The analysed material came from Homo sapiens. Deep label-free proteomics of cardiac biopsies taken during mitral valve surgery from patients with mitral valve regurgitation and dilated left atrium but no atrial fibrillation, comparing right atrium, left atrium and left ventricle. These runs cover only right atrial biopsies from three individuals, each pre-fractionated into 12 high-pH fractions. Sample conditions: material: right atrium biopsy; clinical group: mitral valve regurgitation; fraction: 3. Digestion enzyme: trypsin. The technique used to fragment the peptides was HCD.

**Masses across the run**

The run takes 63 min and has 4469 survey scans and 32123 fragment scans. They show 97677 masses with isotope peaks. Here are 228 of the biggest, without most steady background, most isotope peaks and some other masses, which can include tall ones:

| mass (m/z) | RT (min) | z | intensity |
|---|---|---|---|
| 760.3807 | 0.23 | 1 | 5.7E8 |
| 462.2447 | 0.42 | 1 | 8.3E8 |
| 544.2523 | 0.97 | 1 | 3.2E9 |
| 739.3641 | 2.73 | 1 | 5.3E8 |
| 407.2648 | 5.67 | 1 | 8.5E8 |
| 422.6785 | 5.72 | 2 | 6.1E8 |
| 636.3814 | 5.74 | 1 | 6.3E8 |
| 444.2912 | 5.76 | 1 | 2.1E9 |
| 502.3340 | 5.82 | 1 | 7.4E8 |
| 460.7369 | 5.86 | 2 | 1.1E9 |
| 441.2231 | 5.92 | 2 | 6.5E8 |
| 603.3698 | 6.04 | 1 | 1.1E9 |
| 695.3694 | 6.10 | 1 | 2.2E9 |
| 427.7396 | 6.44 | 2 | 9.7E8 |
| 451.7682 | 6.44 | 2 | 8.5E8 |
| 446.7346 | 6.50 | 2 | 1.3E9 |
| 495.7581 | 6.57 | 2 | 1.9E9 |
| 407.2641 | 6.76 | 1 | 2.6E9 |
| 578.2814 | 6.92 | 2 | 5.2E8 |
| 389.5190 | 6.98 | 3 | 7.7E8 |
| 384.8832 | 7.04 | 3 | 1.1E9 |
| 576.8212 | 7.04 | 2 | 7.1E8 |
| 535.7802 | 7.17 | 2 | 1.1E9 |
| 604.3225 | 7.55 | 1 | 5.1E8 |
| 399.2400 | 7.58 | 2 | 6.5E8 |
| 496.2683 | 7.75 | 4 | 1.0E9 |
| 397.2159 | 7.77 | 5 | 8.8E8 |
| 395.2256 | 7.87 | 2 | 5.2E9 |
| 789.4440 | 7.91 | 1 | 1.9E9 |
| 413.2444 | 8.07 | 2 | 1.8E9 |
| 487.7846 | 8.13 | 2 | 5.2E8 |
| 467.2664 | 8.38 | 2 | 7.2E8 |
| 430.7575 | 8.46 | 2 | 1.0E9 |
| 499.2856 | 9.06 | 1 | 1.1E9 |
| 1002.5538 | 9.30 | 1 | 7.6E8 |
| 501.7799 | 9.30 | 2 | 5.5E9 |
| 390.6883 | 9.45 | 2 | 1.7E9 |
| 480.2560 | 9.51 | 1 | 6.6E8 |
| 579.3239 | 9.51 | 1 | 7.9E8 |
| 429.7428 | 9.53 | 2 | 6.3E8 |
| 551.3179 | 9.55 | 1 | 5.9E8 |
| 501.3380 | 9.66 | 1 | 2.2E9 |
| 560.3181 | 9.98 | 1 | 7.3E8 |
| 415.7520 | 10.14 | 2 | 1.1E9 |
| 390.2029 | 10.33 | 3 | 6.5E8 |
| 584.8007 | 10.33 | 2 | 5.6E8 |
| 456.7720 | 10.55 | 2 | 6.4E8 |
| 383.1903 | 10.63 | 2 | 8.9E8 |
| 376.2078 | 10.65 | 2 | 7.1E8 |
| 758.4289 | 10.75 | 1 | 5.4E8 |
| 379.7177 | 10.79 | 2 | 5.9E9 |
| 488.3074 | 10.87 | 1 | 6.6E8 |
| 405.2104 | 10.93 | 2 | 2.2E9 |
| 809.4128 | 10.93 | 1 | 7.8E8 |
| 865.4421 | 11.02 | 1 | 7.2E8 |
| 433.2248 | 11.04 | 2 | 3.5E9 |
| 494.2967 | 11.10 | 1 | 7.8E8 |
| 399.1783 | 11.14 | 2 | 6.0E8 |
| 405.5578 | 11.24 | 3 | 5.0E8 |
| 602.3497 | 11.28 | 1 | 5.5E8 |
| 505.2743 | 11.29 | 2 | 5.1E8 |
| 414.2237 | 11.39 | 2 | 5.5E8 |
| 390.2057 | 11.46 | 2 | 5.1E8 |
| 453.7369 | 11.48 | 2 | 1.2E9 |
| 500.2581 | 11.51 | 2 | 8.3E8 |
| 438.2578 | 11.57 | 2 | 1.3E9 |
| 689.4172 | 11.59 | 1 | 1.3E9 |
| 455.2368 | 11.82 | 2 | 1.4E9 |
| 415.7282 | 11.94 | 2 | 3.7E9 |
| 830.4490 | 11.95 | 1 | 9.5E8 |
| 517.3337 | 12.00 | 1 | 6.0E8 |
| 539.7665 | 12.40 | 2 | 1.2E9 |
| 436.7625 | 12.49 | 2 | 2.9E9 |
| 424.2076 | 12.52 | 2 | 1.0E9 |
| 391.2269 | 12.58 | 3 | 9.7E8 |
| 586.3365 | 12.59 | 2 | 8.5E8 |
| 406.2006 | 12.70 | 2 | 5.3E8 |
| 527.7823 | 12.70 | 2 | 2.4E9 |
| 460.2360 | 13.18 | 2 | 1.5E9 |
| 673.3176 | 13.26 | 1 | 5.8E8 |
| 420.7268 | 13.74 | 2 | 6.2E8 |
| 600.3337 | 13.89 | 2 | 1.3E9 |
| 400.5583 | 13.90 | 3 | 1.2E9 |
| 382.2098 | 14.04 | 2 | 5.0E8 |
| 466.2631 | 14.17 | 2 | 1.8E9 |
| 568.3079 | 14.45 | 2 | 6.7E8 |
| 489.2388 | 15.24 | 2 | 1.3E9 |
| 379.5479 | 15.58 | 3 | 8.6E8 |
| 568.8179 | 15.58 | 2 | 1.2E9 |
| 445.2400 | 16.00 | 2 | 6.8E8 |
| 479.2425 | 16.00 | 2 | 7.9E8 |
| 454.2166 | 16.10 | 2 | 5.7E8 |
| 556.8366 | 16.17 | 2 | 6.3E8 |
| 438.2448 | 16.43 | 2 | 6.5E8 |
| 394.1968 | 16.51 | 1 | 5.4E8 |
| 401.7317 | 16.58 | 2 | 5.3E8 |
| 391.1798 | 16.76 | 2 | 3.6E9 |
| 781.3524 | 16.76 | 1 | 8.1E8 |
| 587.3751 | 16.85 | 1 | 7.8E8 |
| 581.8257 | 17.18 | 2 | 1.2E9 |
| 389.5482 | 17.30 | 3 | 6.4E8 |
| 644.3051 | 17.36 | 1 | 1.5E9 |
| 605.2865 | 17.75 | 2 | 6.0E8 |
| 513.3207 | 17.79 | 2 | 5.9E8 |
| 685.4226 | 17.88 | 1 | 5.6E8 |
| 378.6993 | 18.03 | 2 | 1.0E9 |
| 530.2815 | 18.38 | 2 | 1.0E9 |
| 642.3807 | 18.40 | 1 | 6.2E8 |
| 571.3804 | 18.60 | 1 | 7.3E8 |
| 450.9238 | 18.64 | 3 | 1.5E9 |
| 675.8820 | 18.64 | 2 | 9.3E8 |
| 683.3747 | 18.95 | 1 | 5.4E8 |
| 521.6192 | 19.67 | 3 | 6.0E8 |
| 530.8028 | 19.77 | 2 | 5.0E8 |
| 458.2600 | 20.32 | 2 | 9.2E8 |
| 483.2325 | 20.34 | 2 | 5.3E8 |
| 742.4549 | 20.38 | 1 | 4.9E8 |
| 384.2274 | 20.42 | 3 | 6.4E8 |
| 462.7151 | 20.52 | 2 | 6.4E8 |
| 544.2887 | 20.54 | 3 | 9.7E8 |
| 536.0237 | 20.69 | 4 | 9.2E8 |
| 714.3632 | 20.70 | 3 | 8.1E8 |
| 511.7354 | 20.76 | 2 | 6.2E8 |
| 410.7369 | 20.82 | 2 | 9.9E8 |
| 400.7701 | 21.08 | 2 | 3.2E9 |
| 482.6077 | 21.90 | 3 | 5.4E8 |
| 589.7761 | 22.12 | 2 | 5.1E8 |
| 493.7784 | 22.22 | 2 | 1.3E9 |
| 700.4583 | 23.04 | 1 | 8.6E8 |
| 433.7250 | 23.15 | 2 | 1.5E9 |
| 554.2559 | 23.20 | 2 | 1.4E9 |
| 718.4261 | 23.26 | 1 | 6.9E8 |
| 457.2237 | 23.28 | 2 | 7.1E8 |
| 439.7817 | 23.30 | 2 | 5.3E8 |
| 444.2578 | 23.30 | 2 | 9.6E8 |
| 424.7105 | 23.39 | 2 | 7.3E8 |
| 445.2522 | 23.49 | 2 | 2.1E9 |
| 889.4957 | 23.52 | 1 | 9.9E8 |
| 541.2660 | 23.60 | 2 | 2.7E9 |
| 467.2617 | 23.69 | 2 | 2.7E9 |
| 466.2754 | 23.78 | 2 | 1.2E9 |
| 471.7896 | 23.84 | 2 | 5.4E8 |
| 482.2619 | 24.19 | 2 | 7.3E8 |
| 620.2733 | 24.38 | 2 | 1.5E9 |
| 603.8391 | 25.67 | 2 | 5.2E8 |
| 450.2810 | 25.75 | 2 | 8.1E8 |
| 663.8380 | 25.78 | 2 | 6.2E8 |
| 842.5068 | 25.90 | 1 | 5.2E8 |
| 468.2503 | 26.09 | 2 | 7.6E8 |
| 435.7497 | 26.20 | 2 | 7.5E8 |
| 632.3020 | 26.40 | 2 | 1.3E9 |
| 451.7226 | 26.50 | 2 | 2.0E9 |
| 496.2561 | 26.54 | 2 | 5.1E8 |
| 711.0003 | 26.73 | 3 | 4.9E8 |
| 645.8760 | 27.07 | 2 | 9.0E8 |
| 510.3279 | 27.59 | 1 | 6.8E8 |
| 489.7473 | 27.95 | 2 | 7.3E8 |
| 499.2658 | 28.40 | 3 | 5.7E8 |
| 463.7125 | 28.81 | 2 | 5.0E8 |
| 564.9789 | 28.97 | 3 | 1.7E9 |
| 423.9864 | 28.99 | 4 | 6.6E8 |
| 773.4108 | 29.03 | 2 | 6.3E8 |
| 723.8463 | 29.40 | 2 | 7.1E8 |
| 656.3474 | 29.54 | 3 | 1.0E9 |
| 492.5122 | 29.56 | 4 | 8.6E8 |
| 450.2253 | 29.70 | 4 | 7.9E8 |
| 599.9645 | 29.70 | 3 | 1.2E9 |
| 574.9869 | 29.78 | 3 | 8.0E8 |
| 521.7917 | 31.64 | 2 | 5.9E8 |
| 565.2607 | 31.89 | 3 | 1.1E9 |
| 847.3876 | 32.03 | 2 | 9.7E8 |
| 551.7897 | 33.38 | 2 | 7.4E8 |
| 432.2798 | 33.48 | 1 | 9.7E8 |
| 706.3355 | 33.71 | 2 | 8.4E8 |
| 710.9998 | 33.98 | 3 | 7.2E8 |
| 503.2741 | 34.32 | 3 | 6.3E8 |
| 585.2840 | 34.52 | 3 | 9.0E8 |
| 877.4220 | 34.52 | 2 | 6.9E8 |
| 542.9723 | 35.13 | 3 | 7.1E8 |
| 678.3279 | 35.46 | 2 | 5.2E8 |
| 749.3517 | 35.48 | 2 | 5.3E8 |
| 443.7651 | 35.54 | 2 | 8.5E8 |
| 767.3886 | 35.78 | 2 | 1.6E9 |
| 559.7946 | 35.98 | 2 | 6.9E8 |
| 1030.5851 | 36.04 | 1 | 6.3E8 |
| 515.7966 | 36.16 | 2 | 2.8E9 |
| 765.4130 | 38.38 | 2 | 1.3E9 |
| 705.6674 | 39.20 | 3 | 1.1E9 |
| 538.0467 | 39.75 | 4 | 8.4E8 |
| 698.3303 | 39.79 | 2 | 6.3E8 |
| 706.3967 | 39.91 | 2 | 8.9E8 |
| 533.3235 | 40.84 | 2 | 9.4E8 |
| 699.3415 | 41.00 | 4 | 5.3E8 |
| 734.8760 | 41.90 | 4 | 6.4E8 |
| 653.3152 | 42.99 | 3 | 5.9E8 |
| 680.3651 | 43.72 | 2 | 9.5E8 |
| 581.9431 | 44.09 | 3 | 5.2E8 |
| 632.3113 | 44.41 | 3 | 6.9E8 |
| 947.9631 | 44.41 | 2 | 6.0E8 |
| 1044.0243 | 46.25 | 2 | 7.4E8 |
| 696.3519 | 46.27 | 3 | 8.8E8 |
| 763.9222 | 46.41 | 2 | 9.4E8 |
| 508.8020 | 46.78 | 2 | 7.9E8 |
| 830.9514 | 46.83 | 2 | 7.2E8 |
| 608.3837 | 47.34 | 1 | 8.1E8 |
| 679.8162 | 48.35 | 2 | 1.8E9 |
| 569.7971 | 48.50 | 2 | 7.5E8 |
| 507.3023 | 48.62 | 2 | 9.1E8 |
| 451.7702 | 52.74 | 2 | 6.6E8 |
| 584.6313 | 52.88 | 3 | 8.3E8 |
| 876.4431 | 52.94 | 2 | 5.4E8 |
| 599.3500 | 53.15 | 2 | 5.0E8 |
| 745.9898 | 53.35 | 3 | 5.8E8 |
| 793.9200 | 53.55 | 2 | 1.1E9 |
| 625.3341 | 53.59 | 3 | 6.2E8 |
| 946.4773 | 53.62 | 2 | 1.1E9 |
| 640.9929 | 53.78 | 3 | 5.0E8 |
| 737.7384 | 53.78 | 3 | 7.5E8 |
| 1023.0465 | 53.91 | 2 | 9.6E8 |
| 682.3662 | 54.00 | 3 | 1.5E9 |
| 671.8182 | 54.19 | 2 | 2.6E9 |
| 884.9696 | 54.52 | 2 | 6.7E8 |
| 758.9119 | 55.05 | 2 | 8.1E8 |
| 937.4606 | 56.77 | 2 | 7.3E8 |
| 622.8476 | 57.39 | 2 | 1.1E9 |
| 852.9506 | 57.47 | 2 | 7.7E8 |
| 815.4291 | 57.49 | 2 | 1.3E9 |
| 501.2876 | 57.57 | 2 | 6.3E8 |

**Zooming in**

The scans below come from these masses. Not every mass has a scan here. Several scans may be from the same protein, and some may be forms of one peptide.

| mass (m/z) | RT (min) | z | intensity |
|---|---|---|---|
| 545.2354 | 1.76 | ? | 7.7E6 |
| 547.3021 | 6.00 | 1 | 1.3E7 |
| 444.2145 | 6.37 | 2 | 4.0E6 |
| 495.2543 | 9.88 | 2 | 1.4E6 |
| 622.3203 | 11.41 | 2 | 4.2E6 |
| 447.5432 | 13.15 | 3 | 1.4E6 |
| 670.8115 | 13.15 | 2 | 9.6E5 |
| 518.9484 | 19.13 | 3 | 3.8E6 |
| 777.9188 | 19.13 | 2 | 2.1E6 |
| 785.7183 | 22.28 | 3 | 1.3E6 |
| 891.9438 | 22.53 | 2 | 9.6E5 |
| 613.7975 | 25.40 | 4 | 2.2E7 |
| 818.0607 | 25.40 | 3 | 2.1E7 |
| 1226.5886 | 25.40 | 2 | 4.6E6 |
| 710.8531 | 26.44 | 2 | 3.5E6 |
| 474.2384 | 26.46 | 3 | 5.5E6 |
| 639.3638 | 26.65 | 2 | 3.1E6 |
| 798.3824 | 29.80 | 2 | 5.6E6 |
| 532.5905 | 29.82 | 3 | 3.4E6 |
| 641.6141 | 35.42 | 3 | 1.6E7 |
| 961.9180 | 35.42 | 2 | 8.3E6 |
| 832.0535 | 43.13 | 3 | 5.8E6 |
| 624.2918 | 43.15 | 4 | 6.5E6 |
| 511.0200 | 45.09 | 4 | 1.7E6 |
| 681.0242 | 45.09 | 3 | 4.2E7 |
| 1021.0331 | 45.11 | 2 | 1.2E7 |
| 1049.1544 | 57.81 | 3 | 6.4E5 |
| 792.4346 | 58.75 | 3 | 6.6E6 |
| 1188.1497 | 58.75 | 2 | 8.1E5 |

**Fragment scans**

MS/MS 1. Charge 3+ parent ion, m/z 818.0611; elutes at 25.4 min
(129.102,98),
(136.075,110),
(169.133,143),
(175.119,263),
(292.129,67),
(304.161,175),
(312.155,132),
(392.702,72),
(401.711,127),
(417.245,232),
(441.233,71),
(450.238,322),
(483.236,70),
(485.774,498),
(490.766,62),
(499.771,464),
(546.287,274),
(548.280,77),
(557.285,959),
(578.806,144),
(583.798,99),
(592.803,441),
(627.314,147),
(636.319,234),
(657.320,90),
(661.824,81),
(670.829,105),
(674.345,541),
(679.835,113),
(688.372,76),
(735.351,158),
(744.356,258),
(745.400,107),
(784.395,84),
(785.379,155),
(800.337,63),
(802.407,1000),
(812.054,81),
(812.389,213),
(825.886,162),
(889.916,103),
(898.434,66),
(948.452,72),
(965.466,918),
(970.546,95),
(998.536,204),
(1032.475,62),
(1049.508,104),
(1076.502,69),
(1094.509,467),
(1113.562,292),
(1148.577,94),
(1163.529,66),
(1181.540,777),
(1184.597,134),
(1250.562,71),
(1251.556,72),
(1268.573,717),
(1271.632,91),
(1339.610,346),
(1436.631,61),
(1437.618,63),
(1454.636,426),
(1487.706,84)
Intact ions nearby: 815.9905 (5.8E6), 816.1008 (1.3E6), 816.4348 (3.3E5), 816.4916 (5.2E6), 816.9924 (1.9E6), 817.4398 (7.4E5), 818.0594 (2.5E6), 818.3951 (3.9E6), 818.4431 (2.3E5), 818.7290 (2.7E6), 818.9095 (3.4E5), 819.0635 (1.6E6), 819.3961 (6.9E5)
Sequence: SKRQTSGGPVDASSEYQQELER (99%)
Source protein: ATP synthase peripheral stalk subunit F6, mitochondrial (ATP5PF, P18859)
Explained peaks:
mz,ion
175.12,y1
304.16,y2
417.25,y3
546.29,y4
674.35,y5
965.47,y7
483.24,y7++
1094.51,y8
1181.54,y9
1268.57,y10
1339.61,y11
1454.64,y12
688.37,b6
745.40,b7
802.41,b8
401.71,b8++
450.24,b9++
998.54,b10
499.77,b10++
1113.56,b11
557.29,b11++
1184.60,b12
592.80,b12++
1271.63,b13
636.32,b13++
679.84,b14++
1487.71,b15
744.36,b15++
825.89,b16++
889.92,b17++
657.32,y5-NH3
1076.50,y8-H2O
1163.53,y9-H2O
1250.56,y10-H2O
1251.56,y10-NH3
1436.63,y12-H2O
1437.62,y12-NH3
392.70,b8-H2O++
441.23,b9-H2O++
490.77,b10-H2O++
548.28,b11-H2O++
583.80,b12-H2O++
627.31,b13-H2O++
670.83,b14-H2O++
735.35,b15-H2O++
970.55,a10
812.05,p-H2O+++
812.39,p-NH3+++
292.13,internal-YQ
312.16,internal-PVD
136.08,imm Y

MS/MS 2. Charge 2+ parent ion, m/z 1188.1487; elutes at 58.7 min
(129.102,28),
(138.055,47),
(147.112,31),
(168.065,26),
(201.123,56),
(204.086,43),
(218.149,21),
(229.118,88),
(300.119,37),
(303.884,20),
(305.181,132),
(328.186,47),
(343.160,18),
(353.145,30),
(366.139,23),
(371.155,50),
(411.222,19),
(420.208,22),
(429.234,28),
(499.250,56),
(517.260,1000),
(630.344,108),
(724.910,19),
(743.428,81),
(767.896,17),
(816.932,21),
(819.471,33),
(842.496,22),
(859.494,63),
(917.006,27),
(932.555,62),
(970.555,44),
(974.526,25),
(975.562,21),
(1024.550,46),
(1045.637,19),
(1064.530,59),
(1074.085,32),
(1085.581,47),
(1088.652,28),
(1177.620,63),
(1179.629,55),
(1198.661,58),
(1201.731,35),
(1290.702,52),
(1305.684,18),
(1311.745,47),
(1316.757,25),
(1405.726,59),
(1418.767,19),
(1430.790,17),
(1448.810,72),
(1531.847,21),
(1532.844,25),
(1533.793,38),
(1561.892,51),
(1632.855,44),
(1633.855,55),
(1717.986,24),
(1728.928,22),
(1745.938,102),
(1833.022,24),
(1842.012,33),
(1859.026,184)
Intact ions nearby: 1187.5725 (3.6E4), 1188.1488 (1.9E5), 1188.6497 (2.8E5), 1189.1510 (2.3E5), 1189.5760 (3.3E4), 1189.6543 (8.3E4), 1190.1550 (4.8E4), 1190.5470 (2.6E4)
Sequence: DIVTNN[+0.9840]GVIHLIDQVLIPDSAK (99%)
Source protein: Periostin (POSTN, Q15063)
Explained peaks:
mz,ion
147.11,y1
218.15,y2
305.18,y3
420.21,y4
517.26,y5
630.34,y6
743.43,y7
842.50,y8
970.56,y9
1085.58,y10
1198.66,y11
1311.75,y12
1448.81,y13
724.91,y13++
1561.89,y14
1717.99,y16
859.49,y16++
1833.02,y17
917.01,y17++
1024.55,y19++
1074.09,y20++
229.12,b2
328.19,b3
429.23,b4
1064.53,b10
1177.62,b11
1290.70,b12
1405.73,b13
1533.79,b14
1632.86,b15
816.93,b15++
1745.94,b16
1859.03,b17
129.10,y1-H2O
499.25,y5-H2O
1430.79,y13-H2O
411.22,b4-H2O
1842.01,b17-NH3
201.12,a2
1179.63,p-NH3++
300.12,internal-PDS
343.16,internal-DQV
371.16,internal-PDSA
1633.86,b15 iso1

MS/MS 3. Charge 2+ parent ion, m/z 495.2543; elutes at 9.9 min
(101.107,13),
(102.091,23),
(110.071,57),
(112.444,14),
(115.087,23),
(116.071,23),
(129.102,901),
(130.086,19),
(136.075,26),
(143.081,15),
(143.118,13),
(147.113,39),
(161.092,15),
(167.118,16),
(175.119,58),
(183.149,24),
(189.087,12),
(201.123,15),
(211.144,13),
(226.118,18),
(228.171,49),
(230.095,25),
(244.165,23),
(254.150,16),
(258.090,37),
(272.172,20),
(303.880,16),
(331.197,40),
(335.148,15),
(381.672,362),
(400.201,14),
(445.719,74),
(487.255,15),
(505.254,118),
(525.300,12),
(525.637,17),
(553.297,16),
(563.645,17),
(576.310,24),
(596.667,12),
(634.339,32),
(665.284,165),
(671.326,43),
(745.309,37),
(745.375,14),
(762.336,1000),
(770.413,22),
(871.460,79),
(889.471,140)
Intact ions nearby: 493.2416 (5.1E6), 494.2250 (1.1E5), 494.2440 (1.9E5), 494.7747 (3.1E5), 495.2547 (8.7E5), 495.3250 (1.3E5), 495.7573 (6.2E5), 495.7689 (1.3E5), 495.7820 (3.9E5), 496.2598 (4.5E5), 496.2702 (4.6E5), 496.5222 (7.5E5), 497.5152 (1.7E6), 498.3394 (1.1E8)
Sequence: VKPC[+57.0215]GIC[+57.0215]R (99%)
Source protein: Tensin-1 (TNS1, Q9HBL0)
Explained peaks:
mz,ion
175.12,y1
335.15,y2
505.25,y4
665.28,y5
762.34,y6
381.67,y6++
445.72,y7++
228.17,b2
745.31,y6-NH3
211.14,b2-NH3
230.10,internal-PC[+57.0215]-CO
258.09,internal-PC[+57.0215]
101.11,imm K

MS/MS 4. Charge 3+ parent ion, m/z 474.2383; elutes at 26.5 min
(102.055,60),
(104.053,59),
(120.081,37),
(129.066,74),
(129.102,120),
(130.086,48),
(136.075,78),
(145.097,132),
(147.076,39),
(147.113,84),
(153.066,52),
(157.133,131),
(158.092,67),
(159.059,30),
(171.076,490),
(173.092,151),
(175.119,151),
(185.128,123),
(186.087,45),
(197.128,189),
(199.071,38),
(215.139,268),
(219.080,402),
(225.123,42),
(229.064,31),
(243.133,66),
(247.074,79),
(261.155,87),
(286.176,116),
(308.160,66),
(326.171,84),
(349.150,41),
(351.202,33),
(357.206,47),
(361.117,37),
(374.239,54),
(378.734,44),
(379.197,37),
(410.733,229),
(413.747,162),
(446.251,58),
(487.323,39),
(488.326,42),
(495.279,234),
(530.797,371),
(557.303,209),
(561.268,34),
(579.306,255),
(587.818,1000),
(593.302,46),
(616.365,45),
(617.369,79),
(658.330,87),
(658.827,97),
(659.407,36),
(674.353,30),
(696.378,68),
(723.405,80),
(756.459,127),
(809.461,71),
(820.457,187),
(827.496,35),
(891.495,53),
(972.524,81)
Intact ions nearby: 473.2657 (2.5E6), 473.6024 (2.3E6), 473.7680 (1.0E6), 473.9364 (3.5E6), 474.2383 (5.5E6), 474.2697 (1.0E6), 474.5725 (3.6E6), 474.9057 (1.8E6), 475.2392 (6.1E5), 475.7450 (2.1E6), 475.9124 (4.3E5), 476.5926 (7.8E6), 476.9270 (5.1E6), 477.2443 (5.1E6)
Sequence: DMNAYIRPSPTR (99%)
Source protein: Methylmalonic aciduria type A protein, mitochondrial (MMAA, Q8IVH4)
Explained peaks:
mz,ion
175.12,y1
557.30,y5
357.21,y6++
413.75,y7++
495.28,y8++
530.80,y9++
587.82,y10++
247.07,b2
361.12,b3
158.09,y1-NH3
696.38,y6-NH3
809.46,y7-NH3
972.52,y8-NH3
579.31,y10-NH3++
229.06,b2-H2O
219.08,a2
186.09,internal-NA
349.15,internal-NAY
104.05,imm M
136.08,imm Y

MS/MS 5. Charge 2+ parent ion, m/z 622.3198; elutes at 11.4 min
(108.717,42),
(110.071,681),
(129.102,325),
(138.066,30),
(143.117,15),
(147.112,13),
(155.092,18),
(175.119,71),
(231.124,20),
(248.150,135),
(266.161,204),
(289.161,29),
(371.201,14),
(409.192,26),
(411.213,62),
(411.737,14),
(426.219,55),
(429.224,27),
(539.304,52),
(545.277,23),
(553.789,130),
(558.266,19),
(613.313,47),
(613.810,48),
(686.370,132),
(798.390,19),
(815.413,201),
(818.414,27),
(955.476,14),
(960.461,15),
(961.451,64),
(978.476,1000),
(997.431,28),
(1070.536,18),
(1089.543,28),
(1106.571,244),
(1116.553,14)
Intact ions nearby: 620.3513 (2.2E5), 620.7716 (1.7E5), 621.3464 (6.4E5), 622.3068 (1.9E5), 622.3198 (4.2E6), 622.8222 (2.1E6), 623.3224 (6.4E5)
Sequence: HKYEFLHNR (99%)
Source protein: Fibronectin type III and SPRY domain-containing protein 2 (FSD2, A1L4K1)
Explained peaks:
mz,ion
175.12,y1
289.16,y2
426.22,y3
539.30,y4
686.37,y5
815.41,y6
978.48,y7
1106.57,y8
553.79,y8++
266.16,b2
429.22,b3
558.27,b4
818.41,b6
955.48,b7
409.19,y3-NH3
798.39,y6-NH3
960.46,y7-H2O
961.45,y7-NH3
1089.54,y8-NH3
545.28,y8-NH3++
248.15,b2-H2O
411.21,b3-H2O
613.31,p-H2O++
613.81,p-NH3++
110.07,imm H

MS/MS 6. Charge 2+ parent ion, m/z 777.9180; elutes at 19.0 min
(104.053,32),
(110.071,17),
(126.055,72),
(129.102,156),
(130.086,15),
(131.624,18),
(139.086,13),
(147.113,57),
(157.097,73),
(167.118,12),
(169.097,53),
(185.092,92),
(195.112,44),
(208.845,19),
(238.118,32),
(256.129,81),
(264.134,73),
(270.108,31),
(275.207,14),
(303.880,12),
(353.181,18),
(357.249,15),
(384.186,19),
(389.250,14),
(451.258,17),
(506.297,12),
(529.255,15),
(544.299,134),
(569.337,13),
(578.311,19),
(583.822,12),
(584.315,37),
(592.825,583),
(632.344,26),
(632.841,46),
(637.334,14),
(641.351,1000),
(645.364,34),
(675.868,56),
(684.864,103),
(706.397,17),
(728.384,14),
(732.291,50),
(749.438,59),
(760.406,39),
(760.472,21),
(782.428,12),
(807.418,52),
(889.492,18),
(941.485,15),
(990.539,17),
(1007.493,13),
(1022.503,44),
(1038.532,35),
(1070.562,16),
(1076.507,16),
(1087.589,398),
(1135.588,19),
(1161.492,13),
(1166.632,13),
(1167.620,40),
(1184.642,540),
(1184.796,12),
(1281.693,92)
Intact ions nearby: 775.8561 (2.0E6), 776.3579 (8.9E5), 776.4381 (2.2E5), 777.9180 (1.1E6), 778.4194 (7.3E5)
Sequence: VSSPPPTIMQQNKK (99%)
Source protein: Tensin-1 (TNS1, Q9HBL0)
Explained peaks:
mz,ion
147.11,y1
275.21,y2
389.25,y3
645.36,y5
889.49,y7
990.54,y8
1087.59,y9
544.30,y9++
1184.64,y10
592.83,y10++
1281.69,y11
641.35,y11++
684.86,y12++
728.38,y13++
1038.53,b10
129.10,y1-H2O
130.09,y1-NH3
1070.56,y9-NH3
1166.63,y10-H2O
1167.62,y10-NH3
583.82,y10-H2O++
584.32,y10-NH3++
632.34,y11-H2O++
632.84,y11-NH3++
675.87,y12-H2O++
169.10,b2-H2O
256.13,b3-H2O
353.18,b4-H2O
157.10,internal-SP-CO
167.12,internal-PP-CO
185.09,internal-SP
195.11,internal-PP
506.30,internal-PPPTI
637.33,internal-PPPTIM
104.05,imm M

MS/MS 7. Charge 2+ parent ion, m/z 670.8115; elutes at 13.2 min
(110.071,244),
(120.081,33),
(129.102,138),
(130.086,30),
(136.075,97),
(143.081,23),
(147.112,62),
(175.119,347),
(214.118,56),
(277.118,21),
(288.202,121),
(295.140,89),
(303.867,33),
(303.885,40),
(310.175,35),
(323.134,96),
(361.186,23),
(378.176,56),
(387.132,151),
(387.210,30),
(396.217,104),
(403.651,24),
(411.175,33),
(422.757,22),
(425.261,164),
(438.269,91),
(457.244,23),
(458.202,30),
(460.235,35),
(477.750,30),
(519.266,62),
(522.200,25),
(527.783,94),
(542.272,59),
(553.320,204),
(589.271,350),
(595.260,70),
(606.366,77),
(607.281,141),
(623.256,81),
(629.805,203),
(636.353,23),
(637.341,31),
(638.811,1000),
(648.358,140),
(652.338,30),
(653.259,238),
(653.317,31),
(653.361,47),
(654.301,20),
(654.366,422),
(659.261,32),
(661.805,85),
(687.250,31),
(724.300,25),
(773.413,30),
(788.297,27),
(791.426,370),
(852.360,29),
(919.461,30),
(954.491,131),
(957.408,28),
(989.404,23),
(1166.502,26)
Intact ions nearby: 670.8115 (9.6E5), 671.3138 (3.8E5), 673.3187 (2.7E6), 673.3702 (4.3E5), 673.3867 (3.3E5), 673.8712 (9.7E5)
Sequence: [-17.0265]-QGAM[+15.9949]YHTQHLR (99%)
Source protein: Tensin-1 (TNS1, Q9HBL0)
Explained peaks:
mz,ion
175.12,y1
288.20,y2
425.26,y3
553.32,y4
654.37,y5
791.43,y6
396.22,y6++
954.49,y7
477.75,y7++
387.13,b4
687.25,b6
788.30,b7
1166.50,b10
636.35,y5-H2O
637.34,y5-NH3
773.41,y6-H2O
387.21,y6-H2O++
323.13,b4-CH4SO
623.26,b6-CH4SO
724.30,b7-CH4SO
852.36,b8-CH4SO
659.26,a6
638.81,p-CH4SO++
661.81,p-H2O++
110.07,imm H
136.08,imm Y

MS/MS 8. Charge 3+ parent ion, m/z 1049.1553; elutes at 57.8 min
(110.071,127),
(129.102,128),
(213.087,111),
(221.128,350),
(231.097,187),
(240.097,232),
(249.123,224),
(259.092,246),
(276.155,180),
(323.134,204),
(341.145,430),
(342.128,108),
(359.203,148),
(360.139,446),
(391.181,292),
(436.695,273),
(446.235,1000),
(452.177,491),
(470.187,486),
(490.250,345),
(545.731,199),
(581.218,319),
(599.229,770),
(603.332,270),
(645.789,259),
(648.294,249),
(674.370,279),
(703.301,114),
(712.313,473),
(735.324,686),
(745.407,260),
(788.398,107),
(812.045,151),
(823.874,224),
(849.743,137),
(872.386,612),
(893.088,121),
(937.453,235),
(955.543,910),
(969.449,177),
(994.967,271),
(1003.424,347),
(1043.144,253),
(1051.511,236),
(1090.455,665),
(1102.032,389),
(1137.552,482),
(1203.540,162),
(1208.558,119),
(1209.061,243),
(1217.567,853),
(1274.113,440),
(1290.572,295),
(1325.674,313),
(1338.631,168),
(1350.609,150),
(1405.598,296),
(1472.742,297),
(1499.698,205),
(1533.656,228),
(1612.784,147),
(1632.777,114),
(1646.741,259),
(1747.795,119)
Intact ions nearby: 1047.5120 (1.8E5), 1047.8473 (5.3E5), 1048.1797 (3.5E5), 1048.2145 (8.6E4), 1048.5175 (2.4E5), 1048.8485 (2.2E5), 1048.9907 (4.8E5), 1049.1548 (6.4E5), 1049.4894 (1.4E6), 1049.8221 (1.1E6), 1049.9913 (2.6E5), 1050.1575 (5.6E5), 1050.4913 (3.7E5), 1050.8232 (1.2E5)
Sequence: [-17.0265]-QQTEELC[+57.0215]ATIDKVLQDSLSMHSSDSPSR (99%)
Source protein: Muscular LMNA-interacting protein (MLIP, Q5VWP3)
Explained peaks:
mz,ion
359.20,y3
446.24,y4
648.29,y6
735.32,y7
872.39,y8
436.70,y8++
1003.42,y9
1090.46,y10
545.73,y10++
1203.54,y11
1290.57,y12
645.79,y12++
1405.60,y13
703.30,y13++
1533.66,y14
1646.74,y15
823.87,y15++
937.45,y17++
994.97,y18++
1051.51,y19++
1102.03,y20++
1217.57,y22++
1274.11,y23++
1338.63,y24++
969.45,y26+++
240.10,b2
341.15,b3
470.19,b4
599.23,b5
712.31,b6
1499.70,b13
1612.78,b14
1350.61,b24++
1208.56,y22-H2O++
1209.06,y22-NH3++
323.13,b3-H2O
452.18,b4-H2O
581.22,b5-H2O
1043.14,p-H2O+++
213.09,internal-TE-H2O
231.10,internal-TE
259.09,internal-EE
342.13,internal-TEE-H2O
360.14,internal-TEE
110.07,imm H

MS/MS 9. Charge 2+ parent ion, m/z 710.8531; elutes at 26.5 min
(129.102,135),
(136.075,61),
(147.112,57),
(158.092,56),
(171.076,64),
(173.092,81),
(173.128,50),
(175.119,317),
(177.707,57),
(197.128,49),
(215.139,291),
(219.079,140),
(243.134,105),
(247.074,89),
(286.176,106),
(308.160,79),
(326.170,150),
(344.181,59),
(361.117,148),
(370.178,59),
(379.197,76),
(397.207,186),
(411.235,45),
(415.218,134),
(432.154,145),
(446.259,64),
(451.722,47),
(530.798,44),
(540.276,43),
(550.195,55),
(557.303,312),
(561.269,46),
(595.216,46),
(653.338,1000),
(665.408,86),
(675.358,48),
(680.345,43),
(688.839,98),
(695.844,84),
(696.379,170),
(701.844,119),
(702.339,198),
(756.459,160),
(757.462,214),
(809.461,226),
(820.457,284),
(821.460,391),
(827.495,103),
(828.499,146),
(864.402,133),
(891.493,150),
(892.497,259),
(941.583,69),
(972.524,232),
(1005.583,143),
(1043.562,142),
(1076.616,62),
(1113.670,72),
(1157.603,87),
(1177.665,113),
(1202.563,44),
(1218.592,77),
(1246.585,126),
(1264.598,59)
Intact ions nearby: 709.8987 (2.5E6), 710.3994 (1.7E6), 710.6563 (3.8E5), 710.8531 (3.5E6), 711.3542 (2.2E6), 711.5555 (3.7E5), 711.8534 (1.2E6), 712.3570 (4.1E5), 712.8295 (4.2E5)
Same neutral mass as scan 4, at another charge and at about the same time. Shared peaks include scan 4's b2, b3, y1, y5 and y9++.
Sequence: DMNAYIRPSPTR (99%)
Source protein: Methylmalonic aciduria type A protein, mitochondrial (MMAA, Q8IVH4)
Explained peaks:
mz,ion
175.12,y1
557.30,y5
530.80,y9++
653.34,y11++
247.07,b2
361.12,b3
432.15,b4
595.22,b5
864.40,b7
1246.59,b11
158.09,y1-NH3
540.28,y5-NH3
696.38,y6-NH3
809.46,y7-NH3
972.52,y8-NH3
1043.56,y9-NH3
1157.60,y10-NH3
219.08,a2
1218.59,a11
701.84,p-H2O++
702.34,p-NH3++
136.08,imm Y

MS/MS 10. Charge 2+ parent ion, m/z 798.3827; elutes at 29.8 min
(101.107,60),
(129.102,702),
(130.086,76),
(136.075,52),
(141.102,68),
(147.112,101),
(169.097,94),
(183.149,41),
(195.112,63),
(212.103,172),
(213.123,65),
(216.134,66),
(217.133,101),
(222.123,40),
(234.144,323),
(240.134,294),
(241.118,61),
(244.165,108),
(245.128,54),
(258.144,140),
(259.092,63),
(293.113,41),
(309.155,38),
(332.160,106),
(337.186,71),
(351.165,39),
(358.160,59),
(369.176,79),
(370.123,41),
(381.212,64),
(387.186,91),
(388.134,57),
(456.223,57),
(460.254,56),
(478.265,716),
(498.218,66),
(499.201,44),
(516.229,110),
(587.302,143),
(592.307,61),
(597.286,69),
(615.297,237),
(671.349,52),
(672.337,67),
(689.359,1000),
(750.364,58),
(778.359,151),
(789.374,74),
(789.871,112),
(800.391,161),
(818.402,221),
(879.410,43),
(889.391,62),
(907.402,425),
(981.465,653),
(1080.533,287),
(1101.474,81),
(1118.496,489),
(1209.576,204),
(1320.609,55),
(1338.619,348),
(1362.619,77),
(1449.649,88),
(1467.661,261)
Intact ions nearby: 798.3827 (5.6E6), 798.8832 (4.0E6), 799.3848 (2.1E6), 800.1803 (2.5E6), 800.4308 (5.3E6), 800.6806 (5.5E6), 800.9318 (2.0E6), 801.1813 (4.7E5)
Sequence: KEEEVYEPNPFSK (99%)
Source protein: Muscular LMNA-interacting protein (MLIP, Q5VWP3)
Explained peaks:
mz,ion
147.11,y1
234.14,y2
381.21,y3
478.27,y4
592.31,y5
689.36,y6
818.40,y7
981.47,y8
1080.53,y9
1209.58,y10
1338.62,y11
1467.66,y12
258.14,b2
387.19,b3
516.23,b4
615.30,b5
778.36,b6
907.40,b7
1118.50,b9
1362.62,b11
1449.65,b12
129.10,y1-H2O
130.09,y1-NH3
216.13,y2-H2O
460.25,y4-H2O
671.35,y6-H2O
672.34,y6-NH3
800.39,y7-H2O
1320.61,y11-H2O
240.13,b2-H2O
241.12,b2-NH3
369.18,b3-H2O
498.22,b4-H2O
499.20,b4-NH3
597.29,b5-H2O
889.39,b7-H2O
1101.47,b9-NH3
101.11,a1
587.30,a5
750.36,a6
879.41,a7
789.37,p-H2O++
789.87,p-NH3++
212.10,internal-PN
217.13,internal-PF-CO
245.13,internal-PF
259.09,internal-EE
293.11,internal-YE
309.16,internal-PNP
332.16,internal-PFS
358.16,internal-EEV
370.12,internal-EEE-H2O
388.13,internal-EEE
456.22,internal-PNPF
136.08,imm Y

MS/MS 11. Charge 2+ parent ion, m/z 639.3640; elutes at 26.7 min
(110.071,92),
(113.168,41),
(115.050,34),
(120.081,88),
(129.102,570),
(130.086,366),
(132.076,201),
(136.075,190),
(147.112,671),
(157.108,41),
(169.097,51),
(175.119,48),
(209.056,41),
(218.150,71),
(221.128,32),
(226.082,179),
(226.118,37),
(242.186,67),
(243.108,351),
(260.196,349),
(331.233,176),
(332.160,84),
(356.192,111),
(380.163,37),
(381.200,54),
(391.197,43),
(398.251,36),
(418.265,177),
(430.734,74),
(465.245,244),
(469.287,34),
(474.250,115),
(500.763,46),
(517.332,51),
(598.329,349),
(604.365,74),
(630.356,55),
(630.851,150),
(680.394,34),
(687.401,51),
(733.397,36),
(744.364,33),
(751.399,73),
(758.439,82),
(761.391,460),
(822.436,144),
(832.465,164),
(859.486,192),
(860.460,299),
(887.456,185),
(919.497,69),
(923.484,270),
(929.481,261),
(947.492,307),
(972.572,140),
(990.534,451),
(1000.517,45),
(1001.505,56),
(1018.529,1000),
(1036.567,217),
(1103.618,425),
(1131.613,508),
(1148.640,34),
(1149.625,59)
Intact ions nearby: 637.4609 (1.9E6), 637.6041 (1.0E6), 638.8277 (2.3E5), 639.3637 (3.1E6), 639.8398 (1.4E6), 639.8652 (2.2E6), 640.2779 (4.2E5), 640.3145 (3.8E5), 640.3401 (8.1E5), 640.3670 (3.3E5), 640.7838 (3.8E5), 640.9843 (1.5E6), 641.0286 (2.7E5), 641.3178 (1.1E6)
Sequence: RIQAEYVSALK (99%)
Source protein: Methylmalonic aciduria type A protein, mitochondrial (MMAA, Q8IVH4)
Explained peaks:
mz,ion
147.11,y1
260.20,y2
331.23,y3
418.27,y4
517.33,y5
680.39,y6
398.25,b3
469.29,b4
598.33,b5
761.39,b6
381.20,b6++
860.46,b7
430.73,b7++
947.49,b8
474.25,b8++
1018.53,b9
1131.61,b10
129.10,y1-H2O
130.09,y1-NH3
242.19,y2-H2O
744.36,b6-NH3
929.48,b8-H2O
465.25,b8-H2O++
1000.52,b9-H2O
1001.51,b9-NH3
500.76,b9-H2O++
733.40,a6
832.47,a7
919.50,a8
990.53,a9
1103.62,a10
630.36,p-H2O++
630.85,p-NH3++
136.08,imm Y
Looks chimeric with: NQLTAM[+15.9949]SSVLAK (2+, m/z 639.84): y2 218.15, b2 243.11, b3 356.19, y6 604.37, y7 751.40, y8 822.44, y9 923.48, y10 1036.57

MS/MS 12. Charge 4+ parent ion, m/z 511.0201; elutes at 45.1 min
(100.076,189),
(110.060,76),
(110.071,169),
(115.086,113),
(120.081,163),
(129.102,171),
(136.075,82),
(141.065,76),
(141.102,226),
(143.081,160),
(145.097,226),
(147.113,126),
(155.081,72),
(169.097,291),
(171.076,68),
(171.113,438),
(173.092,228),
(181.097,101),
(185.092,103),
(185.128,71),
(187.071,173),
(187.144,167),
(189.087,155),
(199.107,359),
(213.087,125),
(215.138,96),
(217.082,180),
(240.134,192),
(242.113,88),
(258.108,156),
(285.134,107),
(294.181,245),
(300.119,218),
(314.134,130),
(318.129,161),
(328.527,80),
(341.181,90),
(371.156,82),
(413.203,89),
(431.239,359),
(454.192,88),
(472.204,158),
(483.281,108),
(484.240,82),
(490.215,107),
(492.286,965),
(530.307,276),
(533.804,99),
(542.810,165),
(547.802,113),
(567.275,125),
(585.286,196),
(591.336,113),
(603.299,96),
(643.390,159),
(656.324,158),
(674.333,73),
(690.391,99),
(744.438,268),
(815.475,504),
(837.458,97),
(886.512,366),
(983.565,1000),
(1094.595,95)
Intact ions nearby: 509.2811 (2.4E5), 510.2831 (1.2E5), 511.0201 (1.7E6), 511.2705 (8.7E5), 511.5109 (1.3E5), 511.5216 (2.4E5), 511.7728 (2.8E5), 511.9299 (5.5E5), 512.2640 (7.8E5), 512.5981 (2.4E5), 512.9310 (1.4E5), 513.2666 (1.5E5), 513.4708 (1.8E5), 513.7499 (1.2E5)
Sequence: ATSETLAADPTPAATIVHFK (99%)
Source protein: Tensin-1 (TNS1, Q9HBL0)
Explained peaks:
mz,ion
147.11,y1
294.18,y2
431.24,y3
530.31,y4
643.39,y5
215.14,y5+++
744.44,y6
815.48,y7
886.51,y8
983.57,y9
492.29,y9++
328.53,y9+++
542.81,y10++
591.34,y11++
173.09,b2
490.22,b5
603.30,b6
674.33,b7
129.10,y1-H2O
483.28,y9-H2O++
533.80,y10-H2O++
155.08,b2-H2O
242.11,b3-H2O
371.16,b4-H2O
472.20,b5-H2O
585.29,b6-H2O
656.32,b7-H2O
145.10,a2
115.09,internal-AA-CO
141.10,internal-PA-CO
143.08,internal-AA
169.10,internal-PA
171.08,internal-TS-H2O
171.11,internal-PT-CO
181.10,internal-PT-H2O
185.09,internal-DP-CO
185.13,internal-LA
187.07,internal-AD
189.09,internal-TS
199.11,internal-PT
213.09,internal-DP
217.08,internal-SE
240.13,internal-PAA
258.11,internal-AAD
285.13,internal-HF
300.12,internal-TSE-H2O
314.13,internal-DPT
318.13,internal-TSE
341.18,internal-TPAA
110.07,imm H
120.08,imm F

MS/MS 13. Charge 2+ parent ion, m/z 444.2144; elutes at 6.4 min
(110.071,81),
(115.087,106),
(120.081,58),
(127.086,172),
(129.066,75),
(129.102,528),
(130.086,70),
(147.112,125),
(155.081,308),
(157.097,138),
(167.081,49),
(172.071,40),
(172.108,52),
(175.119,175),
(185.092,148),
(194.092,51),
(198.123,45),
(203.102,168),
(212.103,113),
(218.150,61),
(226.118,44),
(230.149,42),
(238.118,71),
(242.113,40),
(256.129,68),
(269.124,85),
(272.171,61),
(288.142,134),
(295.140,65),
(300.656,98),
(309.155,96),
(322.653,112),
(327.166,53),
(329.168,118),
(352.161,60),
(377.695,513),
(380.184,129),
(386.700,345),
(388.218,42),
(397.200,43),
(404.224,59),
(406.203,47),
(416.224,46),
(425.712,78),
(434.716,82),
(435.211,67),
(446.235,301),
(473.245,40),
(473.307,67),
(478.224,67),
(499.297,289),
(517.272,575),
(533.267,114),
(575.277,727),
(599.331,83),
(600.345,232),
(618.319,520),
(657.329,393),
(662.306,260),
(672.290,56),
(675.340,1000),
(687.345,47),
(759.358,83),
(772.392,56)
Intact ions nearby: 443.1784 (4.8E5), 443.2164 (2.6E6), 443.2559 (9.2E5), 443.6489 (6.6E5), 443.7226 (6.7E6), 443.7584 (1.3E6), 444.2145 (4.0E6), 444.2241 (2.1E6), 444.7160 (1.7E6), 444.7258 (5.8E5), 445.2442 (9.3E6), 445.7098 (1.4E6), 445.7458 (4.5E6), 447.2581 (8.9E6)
Sequence: AGPSPSSER (99%)
Source protein: Fibronectin type III and SPRY domain-containing protein 2 (FSD2, A1L4K1)
Explained peaks:
mz,ion
175.12,y1
478.22,y4
575.28,y5
288.14,y5++
662.31,y6
759.36,y7
380.18,y7++
129.07,b2
226.12,b3
322.65,y6-H2O++
295.14,b4-H2O
198.12,a3
435.21,p-H2O++

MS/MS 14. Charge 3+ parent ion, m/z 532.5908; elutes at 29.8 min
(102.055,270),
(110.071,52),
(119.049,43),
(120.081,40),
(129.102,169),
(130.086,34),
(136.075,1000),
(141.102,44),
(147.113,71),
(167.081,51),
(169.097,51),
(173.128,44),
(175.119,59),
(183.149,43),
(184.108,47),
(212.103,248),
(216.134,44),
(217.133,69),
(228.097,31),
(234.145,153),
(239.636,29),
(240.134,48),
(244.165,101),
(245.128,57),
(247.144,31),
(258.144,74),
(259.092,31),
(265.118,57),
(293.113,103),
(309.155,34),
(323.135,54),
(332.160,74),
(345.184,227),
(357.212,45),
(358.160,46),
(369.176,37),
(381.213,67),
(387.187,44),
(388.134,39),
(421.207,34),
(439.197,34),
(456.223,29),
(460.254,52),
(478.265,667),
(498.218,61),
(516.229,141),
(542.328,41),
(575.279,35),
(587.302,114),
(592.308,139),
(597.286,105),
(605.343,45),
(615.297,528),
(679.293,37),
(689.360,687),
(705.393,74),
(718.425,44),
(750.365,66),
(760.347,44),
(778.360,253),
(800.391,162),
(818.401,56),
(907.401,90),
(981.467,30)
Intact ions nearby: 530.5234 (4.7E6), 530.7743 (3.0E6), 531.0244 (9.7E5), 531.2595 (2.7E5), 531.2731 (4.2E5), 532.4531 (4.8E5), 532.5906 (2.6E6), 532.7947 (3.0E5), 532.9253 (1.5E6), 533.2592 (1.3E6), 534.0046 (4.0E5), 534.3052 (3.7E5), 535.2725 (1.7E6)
Same neutral mass as scan 10, in a different charge state and at about the same time. Recurring here: scan 10's y1, y2, y3, y4, y5, y6, y7 and y8.
Sequence: KEEEVYEPNPFSK (99%)
Source protein: Muscular LMNA-interacting protein (MLIP, Q5VWP3)
Explained peaks:
mz,ion
147.11,y1
234.15,y2
381.21,y3
478.27,y4
239.64,y4++
592.31,y5
689.36,y6
345.18,y6++
818.40,y7
981.47,y8
258.14,b2
387.19,b3
516.23,b4
615.30,b5
778.36,b6
907.40,b7
129.10,y1-H2O
130.09,y1-NH3
216.13,y2-H2O
460.25,y4-H2O
575.28,y5-NH3
800.39,y7-H2O
240.13,b2-H2O
369.18,b3-H2O
498.22,b4-H2O
597.29,b5-H2O
760.35,b6-H2O
587.30,a5
750.37,a6
184.11,internal-PN-CO
212.10,internal-PN
217.13,internal-PF-CO
245.13,internal-PF
259.09,internal-EE
265.12,internal-YE-CO
293.11,internal-YE
309.16,internal-PNP
332.16,internal-PFS
358.16,internal-EEV
388.13,internal-EEE
456.22,internal-PNPF
102.06,imm E
120.08,imm F
136.08,imm Y

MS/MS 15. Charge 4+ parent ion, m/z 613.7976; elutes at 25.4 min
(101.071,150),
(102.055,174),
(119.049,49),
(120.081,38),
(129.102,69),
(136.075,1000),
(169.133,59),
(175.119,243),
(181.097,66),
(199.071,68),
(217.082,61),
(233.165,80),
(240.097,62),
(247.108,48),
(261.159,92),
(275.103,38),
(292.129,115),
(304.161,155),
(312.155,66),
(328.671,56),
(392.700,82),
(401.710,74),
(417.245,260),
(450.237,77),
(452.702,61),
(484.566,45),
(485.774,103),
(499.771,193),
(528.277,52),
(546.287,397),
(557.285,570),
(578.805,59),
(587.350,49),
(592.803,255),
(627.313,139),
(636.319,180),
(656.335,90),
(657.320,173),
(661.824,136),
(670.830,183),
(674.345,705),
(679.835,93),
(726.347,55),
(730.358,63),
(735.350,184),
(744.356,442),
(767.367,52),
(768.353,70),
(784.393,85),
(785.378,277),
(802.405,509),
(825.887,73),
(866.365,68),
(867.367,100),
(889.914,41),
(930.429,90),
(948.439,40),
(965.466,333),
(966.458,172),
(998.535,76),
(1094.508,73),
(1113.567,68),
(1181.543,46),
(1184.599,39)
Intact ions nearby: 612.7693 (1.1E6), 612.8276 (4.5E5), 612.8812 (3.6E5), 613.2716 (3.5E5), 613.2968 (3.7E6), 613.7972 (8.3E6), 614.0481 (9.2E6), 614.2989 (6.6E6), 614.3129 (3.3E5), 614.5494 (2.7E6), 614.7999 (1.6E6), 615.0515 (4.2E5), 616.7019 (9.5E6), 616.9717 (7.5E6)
Same neutral mass as scan 1, at another charge and at about the same time. Recurring here: that scan's y1, y2, y3, y4, y5, y7, y8 and y9.
Sequence: SKRQTSGGPVDASSEYQQELER (99%)
Source protein: ATP synthase peripheral stalk subunit F6, mitochondrial (ATP5PF, P18859)
Explained peaks:
mz,ion
175.12,y1
304.16,y2
417.25,y3
546.29,y4
674.35,y5
965.47,y7
1094.51,y8
1181.54,y9
401.71,b8++
450.24,b9++
998.54,b10
499.77,b10++
1113.57,b11
557.29,b11++
1184.60,b12
592.80,b12++
636.32,b13++
679.84,b14++
744.36,b15++
825.89,b16++
889.91,b17++
528.28,y4-H2O
656.34,y5-H2O
657.32,y5-NH3
328.67,y5-H2O++
948.44,y7-NH3
768.35,y13-H2O++
627.31,b13-H2O++
670.83,b14-H2O++
735.35,b15-H2O++
199.07,internal-SE-H2O
217.08,internal-SE
292.13,internal-YQ
312.16,internal-PVD
101.07,imm Q
102.06,imm E
136.08,imm Y

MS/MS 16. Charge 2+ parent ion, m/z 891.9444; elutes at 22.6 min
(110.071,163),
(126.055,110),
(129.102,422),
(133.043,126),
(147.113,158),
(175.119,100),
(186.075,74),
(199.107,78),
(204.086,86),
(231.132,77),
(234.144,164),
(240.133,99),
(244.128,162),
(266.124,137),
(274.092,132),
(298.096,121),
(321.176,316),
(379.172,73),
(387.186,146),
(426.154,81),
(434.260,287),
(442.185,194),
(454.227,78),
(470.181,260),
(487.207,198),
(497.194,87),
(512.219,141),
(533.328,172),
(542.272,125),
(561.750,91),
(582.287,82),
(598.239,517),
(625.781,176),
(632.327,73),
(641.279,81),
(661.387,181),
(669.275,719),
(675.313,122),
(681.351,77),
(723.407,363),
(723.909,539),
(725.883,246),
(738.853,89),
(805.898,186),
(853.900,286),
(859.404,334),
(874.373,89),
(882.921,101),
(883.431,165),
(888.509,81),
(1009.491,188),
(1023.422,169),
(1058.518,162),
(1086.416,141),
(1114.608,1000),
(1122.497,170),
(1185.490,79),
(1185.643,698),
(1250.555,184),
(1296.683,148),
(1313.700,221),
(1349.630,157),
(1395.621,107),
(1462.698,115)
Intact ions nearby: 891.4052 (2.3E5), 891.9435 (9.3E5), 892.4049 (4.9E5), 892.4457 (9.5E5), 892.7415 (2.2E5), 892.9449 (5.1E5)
Sequence: TAC[+57.0215]HQAPEQVQVLSSK (99%)
Source protein: Cholinephosphotransferase 1 (CHPT1, Q8WUD6)
Explained peaks:
mz,ion
147.11,y1
234.14,y2
321.18,y3
434.26,y4
533.33,y5
661.39,y6
888.51,y8
1114.61,y10
1185.64,y11
1313.70,y12
725.88,y13++
805.90,y14++
470.18,b4
598.24,b5
669.28,b6
1023.42,b9
512.22,b9++
1122.50,b10
561.75,b10++
1250.56,b11
625.78,b11++
1349.63,b12
675.31,b12++
1462.70,b13
129.10,y1-H2O
1296.68,y12-NH3
442.19,a4
641.28,a6
883.43,p-NH3++
266.12,internal-HQ
298.10,internal-C[+57.0215]H
426.15,internal-C[+57.0215]HQ
454.23,internal-PEQV
497.19,internal-AC[+57.0215]HQ
582.29,internal-PEQVQ
681.35,internal-PEQVQV
110.07,imm H
133.04,imm C(cam)

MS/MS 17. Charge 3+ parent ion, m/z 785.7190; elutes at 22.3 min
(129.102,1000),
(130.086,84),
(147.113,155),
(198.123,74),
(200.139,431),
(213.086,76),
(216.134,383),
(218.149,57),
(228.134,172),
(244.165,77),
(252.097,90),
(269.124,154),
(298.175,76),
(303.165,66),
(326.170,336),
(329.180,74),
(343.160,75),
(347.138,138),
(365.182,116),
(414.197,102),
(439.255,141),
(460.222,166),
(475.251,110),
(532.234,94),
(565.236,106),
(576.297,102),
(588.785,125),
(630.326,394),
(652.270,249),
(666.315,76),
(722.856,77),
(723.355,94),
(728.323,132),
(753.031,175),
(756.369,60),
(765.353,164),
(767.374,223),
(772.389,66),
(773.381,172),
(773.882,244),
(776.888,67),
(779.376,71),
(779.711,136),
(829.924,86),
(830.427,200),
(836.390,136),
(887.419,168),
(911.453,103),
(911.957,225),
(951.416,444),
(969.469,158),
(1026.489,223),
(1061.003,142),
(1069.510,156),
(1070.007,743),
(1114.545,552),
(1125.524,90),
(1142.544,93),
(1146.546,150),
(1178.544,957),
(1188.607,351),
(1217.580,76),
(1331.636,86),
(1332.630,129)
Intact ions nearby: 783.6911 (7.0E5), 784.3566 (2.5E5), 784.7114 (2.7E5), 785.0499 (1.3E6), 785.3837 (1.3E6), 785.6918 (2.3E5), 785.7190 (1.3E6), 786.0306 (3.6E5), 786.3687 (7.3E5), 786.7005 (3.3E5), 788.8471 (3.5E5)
Sequence: SKSNDYLTLNAGSQQERDQAK isolated at M+2 (99%)
Source protein: Muscular LMNA-interacting protein (MLIP, Q5VWP3)
Explained peaks:
mz,ion
147.11,y1
218.15,y2
1146.55,y10
1217.58,y11
1331.64,y12
666.32,y12++
722.86,y13++
773.38,y14++
829.92,y15++
911.45,y16++
1069.51,y19++
216.13,b2
303.17,b3
532.23,b5
129.10,y1-H2O
130.09,y1-NH3
200.14,y2-H2O
329.18,y3-NH3
365.18,y6-NH3++
1061.00,y19-NH3++
198.12,b2-H2O
779.38,p-NH3+++
723.36,y13++ iso1
773.88,y14++ iso1
779.71,p-NH3+++ iso1
830.43,y15++ iso1
911.96,y16++ iso1
1070.01,y19++ iso1
1332.63,y12 iso1

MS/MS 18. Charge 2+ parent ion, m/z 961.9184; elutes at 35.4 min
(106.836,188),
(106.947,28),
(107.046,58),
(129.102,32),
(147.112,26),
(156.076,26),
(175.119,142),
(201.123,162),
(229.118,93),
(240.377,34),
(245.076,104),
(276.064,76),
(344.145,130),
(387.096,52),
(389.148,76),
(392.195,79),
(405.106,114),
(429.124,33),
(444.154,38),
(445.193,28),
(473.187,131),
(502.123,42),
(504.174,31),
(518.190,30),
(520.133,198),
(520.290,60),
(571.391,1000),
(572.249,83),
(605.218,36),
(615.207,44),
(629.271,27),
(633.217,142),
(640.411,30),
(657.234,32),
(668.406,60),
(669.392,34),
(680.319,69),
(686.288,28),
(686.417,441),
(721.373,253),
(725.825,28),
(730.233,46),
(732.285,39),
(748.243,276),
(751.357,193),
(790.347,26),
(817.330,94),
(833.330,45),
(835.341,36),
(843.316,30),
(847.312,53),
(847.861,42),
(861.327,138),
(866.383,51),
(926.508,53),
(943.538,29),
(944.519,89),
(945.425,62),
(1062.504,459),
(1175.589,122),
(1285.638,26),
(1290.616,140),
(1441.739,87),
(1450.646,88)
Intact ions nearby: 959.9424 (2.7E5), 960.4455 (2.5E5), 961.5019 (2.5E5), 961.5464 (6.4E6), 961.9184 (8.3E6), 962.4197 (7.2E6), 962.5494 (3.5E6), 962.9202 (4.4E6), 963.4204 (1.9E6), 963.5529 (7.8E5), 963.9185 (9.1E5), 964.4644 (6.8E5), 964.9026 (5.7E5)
Sequence: DIDEC[+57.0215]DIVPDAC[+57.0215]KGGMK (99%)
Source protein: EGF-containing fibulin-like extracellular matrix protein 1 (EFEMP1, Q12805)
Explained peaks:
mz,ion
147.11,y1
392.20,y4
520.29,y5
680.32,y6
751.36,y7
866.38,y8
1062.50,y10
1175.59,y11
1290.62,y12
1450.65,y13
725.83,y13++
790.35,y14++
847.86,y15++
229.12,b2
344.15,b3
473.19,b4
633.22,b5
748.24,b6
861.33,b7
129.10,y1-H2O
945.43,y9-H2O
615.21,b5-H2O
730.23,b6-H2O
843.32,b7-H2O
201.12,a2
445.19,a4
605.22,a5
833.33,a7
245.08,internal-DE
276.06,internal-C[+57.0215]D
387.10,internal-DEC[+57.0215]-H2O
389.15,internal-C[+57.0215]DI
405.11,internal-DEC[+57.0215]
444.15,internal-PDAC[+57.0215]
518.19,internal-IDEC[+57.0215]
520.13,internal-DEC[+57.0215]D
572.25,internal-PDAC[+57.0215]K
629.27,internal-PDAC[+57.0215]KG

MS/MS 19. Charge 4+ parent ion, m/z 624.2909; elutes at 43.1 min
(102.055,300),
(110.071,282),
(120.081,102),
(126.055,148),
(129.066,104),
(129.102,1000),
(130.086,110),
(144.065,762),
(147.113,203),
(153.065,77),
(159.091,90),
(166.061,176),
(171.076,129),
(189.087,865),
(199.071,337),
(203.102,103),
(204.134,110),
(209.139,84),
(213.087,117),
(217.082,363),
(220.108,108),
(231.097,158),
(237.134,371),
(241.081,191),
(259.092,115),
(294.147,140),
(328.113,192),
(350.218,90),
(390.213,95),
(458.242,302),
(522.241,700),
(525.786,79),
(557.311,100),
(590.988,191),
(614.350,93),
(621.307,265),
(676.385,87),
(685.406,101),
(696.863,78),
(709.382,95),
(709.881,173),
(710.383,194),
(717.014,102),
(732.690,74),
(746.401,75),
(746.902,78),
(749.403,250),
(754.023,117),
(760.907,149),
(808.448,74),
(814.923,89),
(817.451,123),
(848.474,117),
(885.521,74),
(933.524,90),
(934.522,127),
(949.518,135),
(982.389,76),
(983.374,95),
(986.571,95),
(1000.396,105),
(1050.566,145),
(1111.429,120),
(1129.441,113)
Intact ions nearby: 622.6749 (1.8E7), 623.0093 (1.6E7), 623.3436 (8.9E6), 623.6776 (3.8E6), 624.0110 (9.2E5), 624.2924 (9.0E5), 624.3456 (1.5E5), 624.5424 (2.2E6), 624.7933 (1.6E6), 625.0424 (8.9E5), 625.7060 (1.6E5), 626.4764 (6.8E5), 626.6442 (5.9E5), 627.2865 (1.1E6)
Sequence: DTEEEDFHVDQVTTVKVPMM[+15.9949]K (90%); else DTEEEDFHVDQVTTVKVPM[+15.9949]MK (5%)
Too few site-determining ions to place the modification firmly.
Source protein: Alpha-1-antitrypsin (SERPINA1, P01009)
Explained peaks (first sequence):
mz,ion
147.11,y1
294.15,y2
522.24,y4
621.31,y5
749.40,y6
848.47,y7
949.52,y8
1050.57,y9
525.79,y9++
696.86,y12++
746.40,y13++
814.92,y14++
717.01,y18+++
217.08,b2
129.10,y1-H2O
130.09,y1-NH3
458.24,y4-CH4SO
557.31,y5-CH4SO
685.41,y6-CH4SO
885.52,y8-CH4SO
986.57,y9-CH4SO
199.07,b2-H2O
328.11,b3-H2O
189.09,a2
102.06,imm E
110.07,imm H
120.08,imm F
746.90,y13++ iso1

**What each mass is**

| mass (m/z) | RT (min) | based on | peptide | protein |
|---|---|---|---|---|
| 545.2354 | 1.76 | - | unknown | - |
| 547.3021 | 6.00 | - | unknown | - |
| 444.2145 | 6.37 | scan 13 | AGPSPSSER | FSD2 |
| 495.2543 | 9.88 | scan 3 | VKPC[+57.0215]GIC[+57.0215]R | TNS1 |
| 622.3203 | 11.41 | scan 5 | HKYEFLHNR | FSD2 |
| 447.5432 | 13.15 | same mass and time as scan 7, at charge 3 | [-17.0265]-QGAM[+15.9949]YHTQHLR | TNS1 |
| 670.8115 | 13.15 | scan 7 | [-17.0265]-QGAM[+15.9949]YHTQHLR | TNS1 |
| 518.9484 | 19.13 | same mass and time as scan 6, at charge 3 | VSSPPPTIMQQNKK | TNS1 |
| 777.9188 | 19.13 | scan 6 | VSSPPPTIMQQNKK | TNS1 |
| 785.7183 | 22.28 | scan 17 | SKSNDYLTLNAGSQQERDQAK isolated at M+2 | MLIP |
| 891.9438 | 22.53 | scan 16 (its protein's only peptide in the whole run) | TAC[+57.0215]HQAPEQVQVLSSK | CHPT1 (rests on one peptide) |
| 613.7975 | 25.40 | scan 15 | SKRQTSGGPVDASSEYQQELER | ATP5PF |
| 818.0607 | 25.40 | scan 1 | SKRQTSGGPVDASSEYQQELER | ATP5PF |
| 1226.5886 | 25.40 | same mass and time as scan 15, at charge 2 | SKRQTSGGPVDASSEYQQELER | ATP5PF |
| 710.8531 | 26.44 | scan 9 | DMNAYIRPSPTR | MMAA |
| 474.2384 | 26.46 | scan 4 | DMNAYIRPSPTR | MMAA |
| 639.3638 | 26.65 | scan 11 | RIQAEYVSALK | MMAA |
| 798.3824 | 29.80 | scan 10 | KEEEVYEPNPFSK | MLIP |
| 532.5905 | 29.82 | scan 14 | KEEEVYEPNPFSK | MLIP |
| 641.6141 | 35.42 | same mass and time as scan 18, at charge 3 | DIDEC[+57.0215]DIVPDAC[+57.0215]KGGMK | EFEMP1 |
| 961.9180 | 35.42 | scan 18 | DIDEC[+57.0215]DIVPDAC[+57.0215]KGGMK | EFEMP1 |
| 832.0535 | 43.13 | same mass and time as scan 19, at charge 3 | DTEEEDFHVDQVTTVKVPMM[+15.9949]K (site uncertain) | SERPINA1 |
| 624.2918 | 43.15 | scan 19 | DTEEEDFHVDQVTTVKVPMM[+15.9949]K (site uncertain) | SERPINA1 |
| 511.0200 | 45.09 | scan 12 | ATSETLAADPTPAATIVHFK | TNS1 |
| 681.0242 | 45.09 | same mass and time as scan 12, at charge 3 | ATSETLAADPTPAATIVHFK | TNS1 |
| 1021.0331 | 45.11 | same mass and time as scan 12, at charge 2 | ATSETLAADPTPAATIVHFK | TNS1 |
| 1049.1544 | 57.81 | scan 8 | [-17.0265]-QQTEELC[+57.0215]ATIDKVLQDSLSMHSSDSPSR | MLIP |
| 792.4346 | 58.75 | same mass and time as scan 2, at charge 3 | DIVTNN[+0.9840]GVIHLIDQVLIPDSAK | POSTN |
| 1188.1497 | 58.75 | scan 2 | DIVTNN[+0.9840]GVIHLIDQVLIPDSAK | POSTN |

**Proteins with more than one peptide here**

- Scans 3, 6, 7 and 12: 4 peptides of Tensin-1 (TNS1, Q9HBL0). These scans cover residues 31-38, 579-589, 1607-1620 and 1725-1744 of its 1839 residues.
- Scans 4, 9 and 11: 2 peptides of Methylmalonic aciduria type A protein, mitochondrial (MMAA, Q8IVH4). These scans cover residues 203-214 and 301-311 of its 418 residues.
- Scans 5 and 13: 2 peptides of Fibronectin type III and SPRY domain-containing protein 2 (FSD2, A1L4K1). These scans cover residues 454-462 and 667-675 of its 749 residues.
- Scans 8, 10, 14 and 17: 3 peptides of Muscular LMNA-interacting protein (MLIP, Q5VWP3). These scans cover residues 85-105, 794-821 and 882-894 of its 993 residues.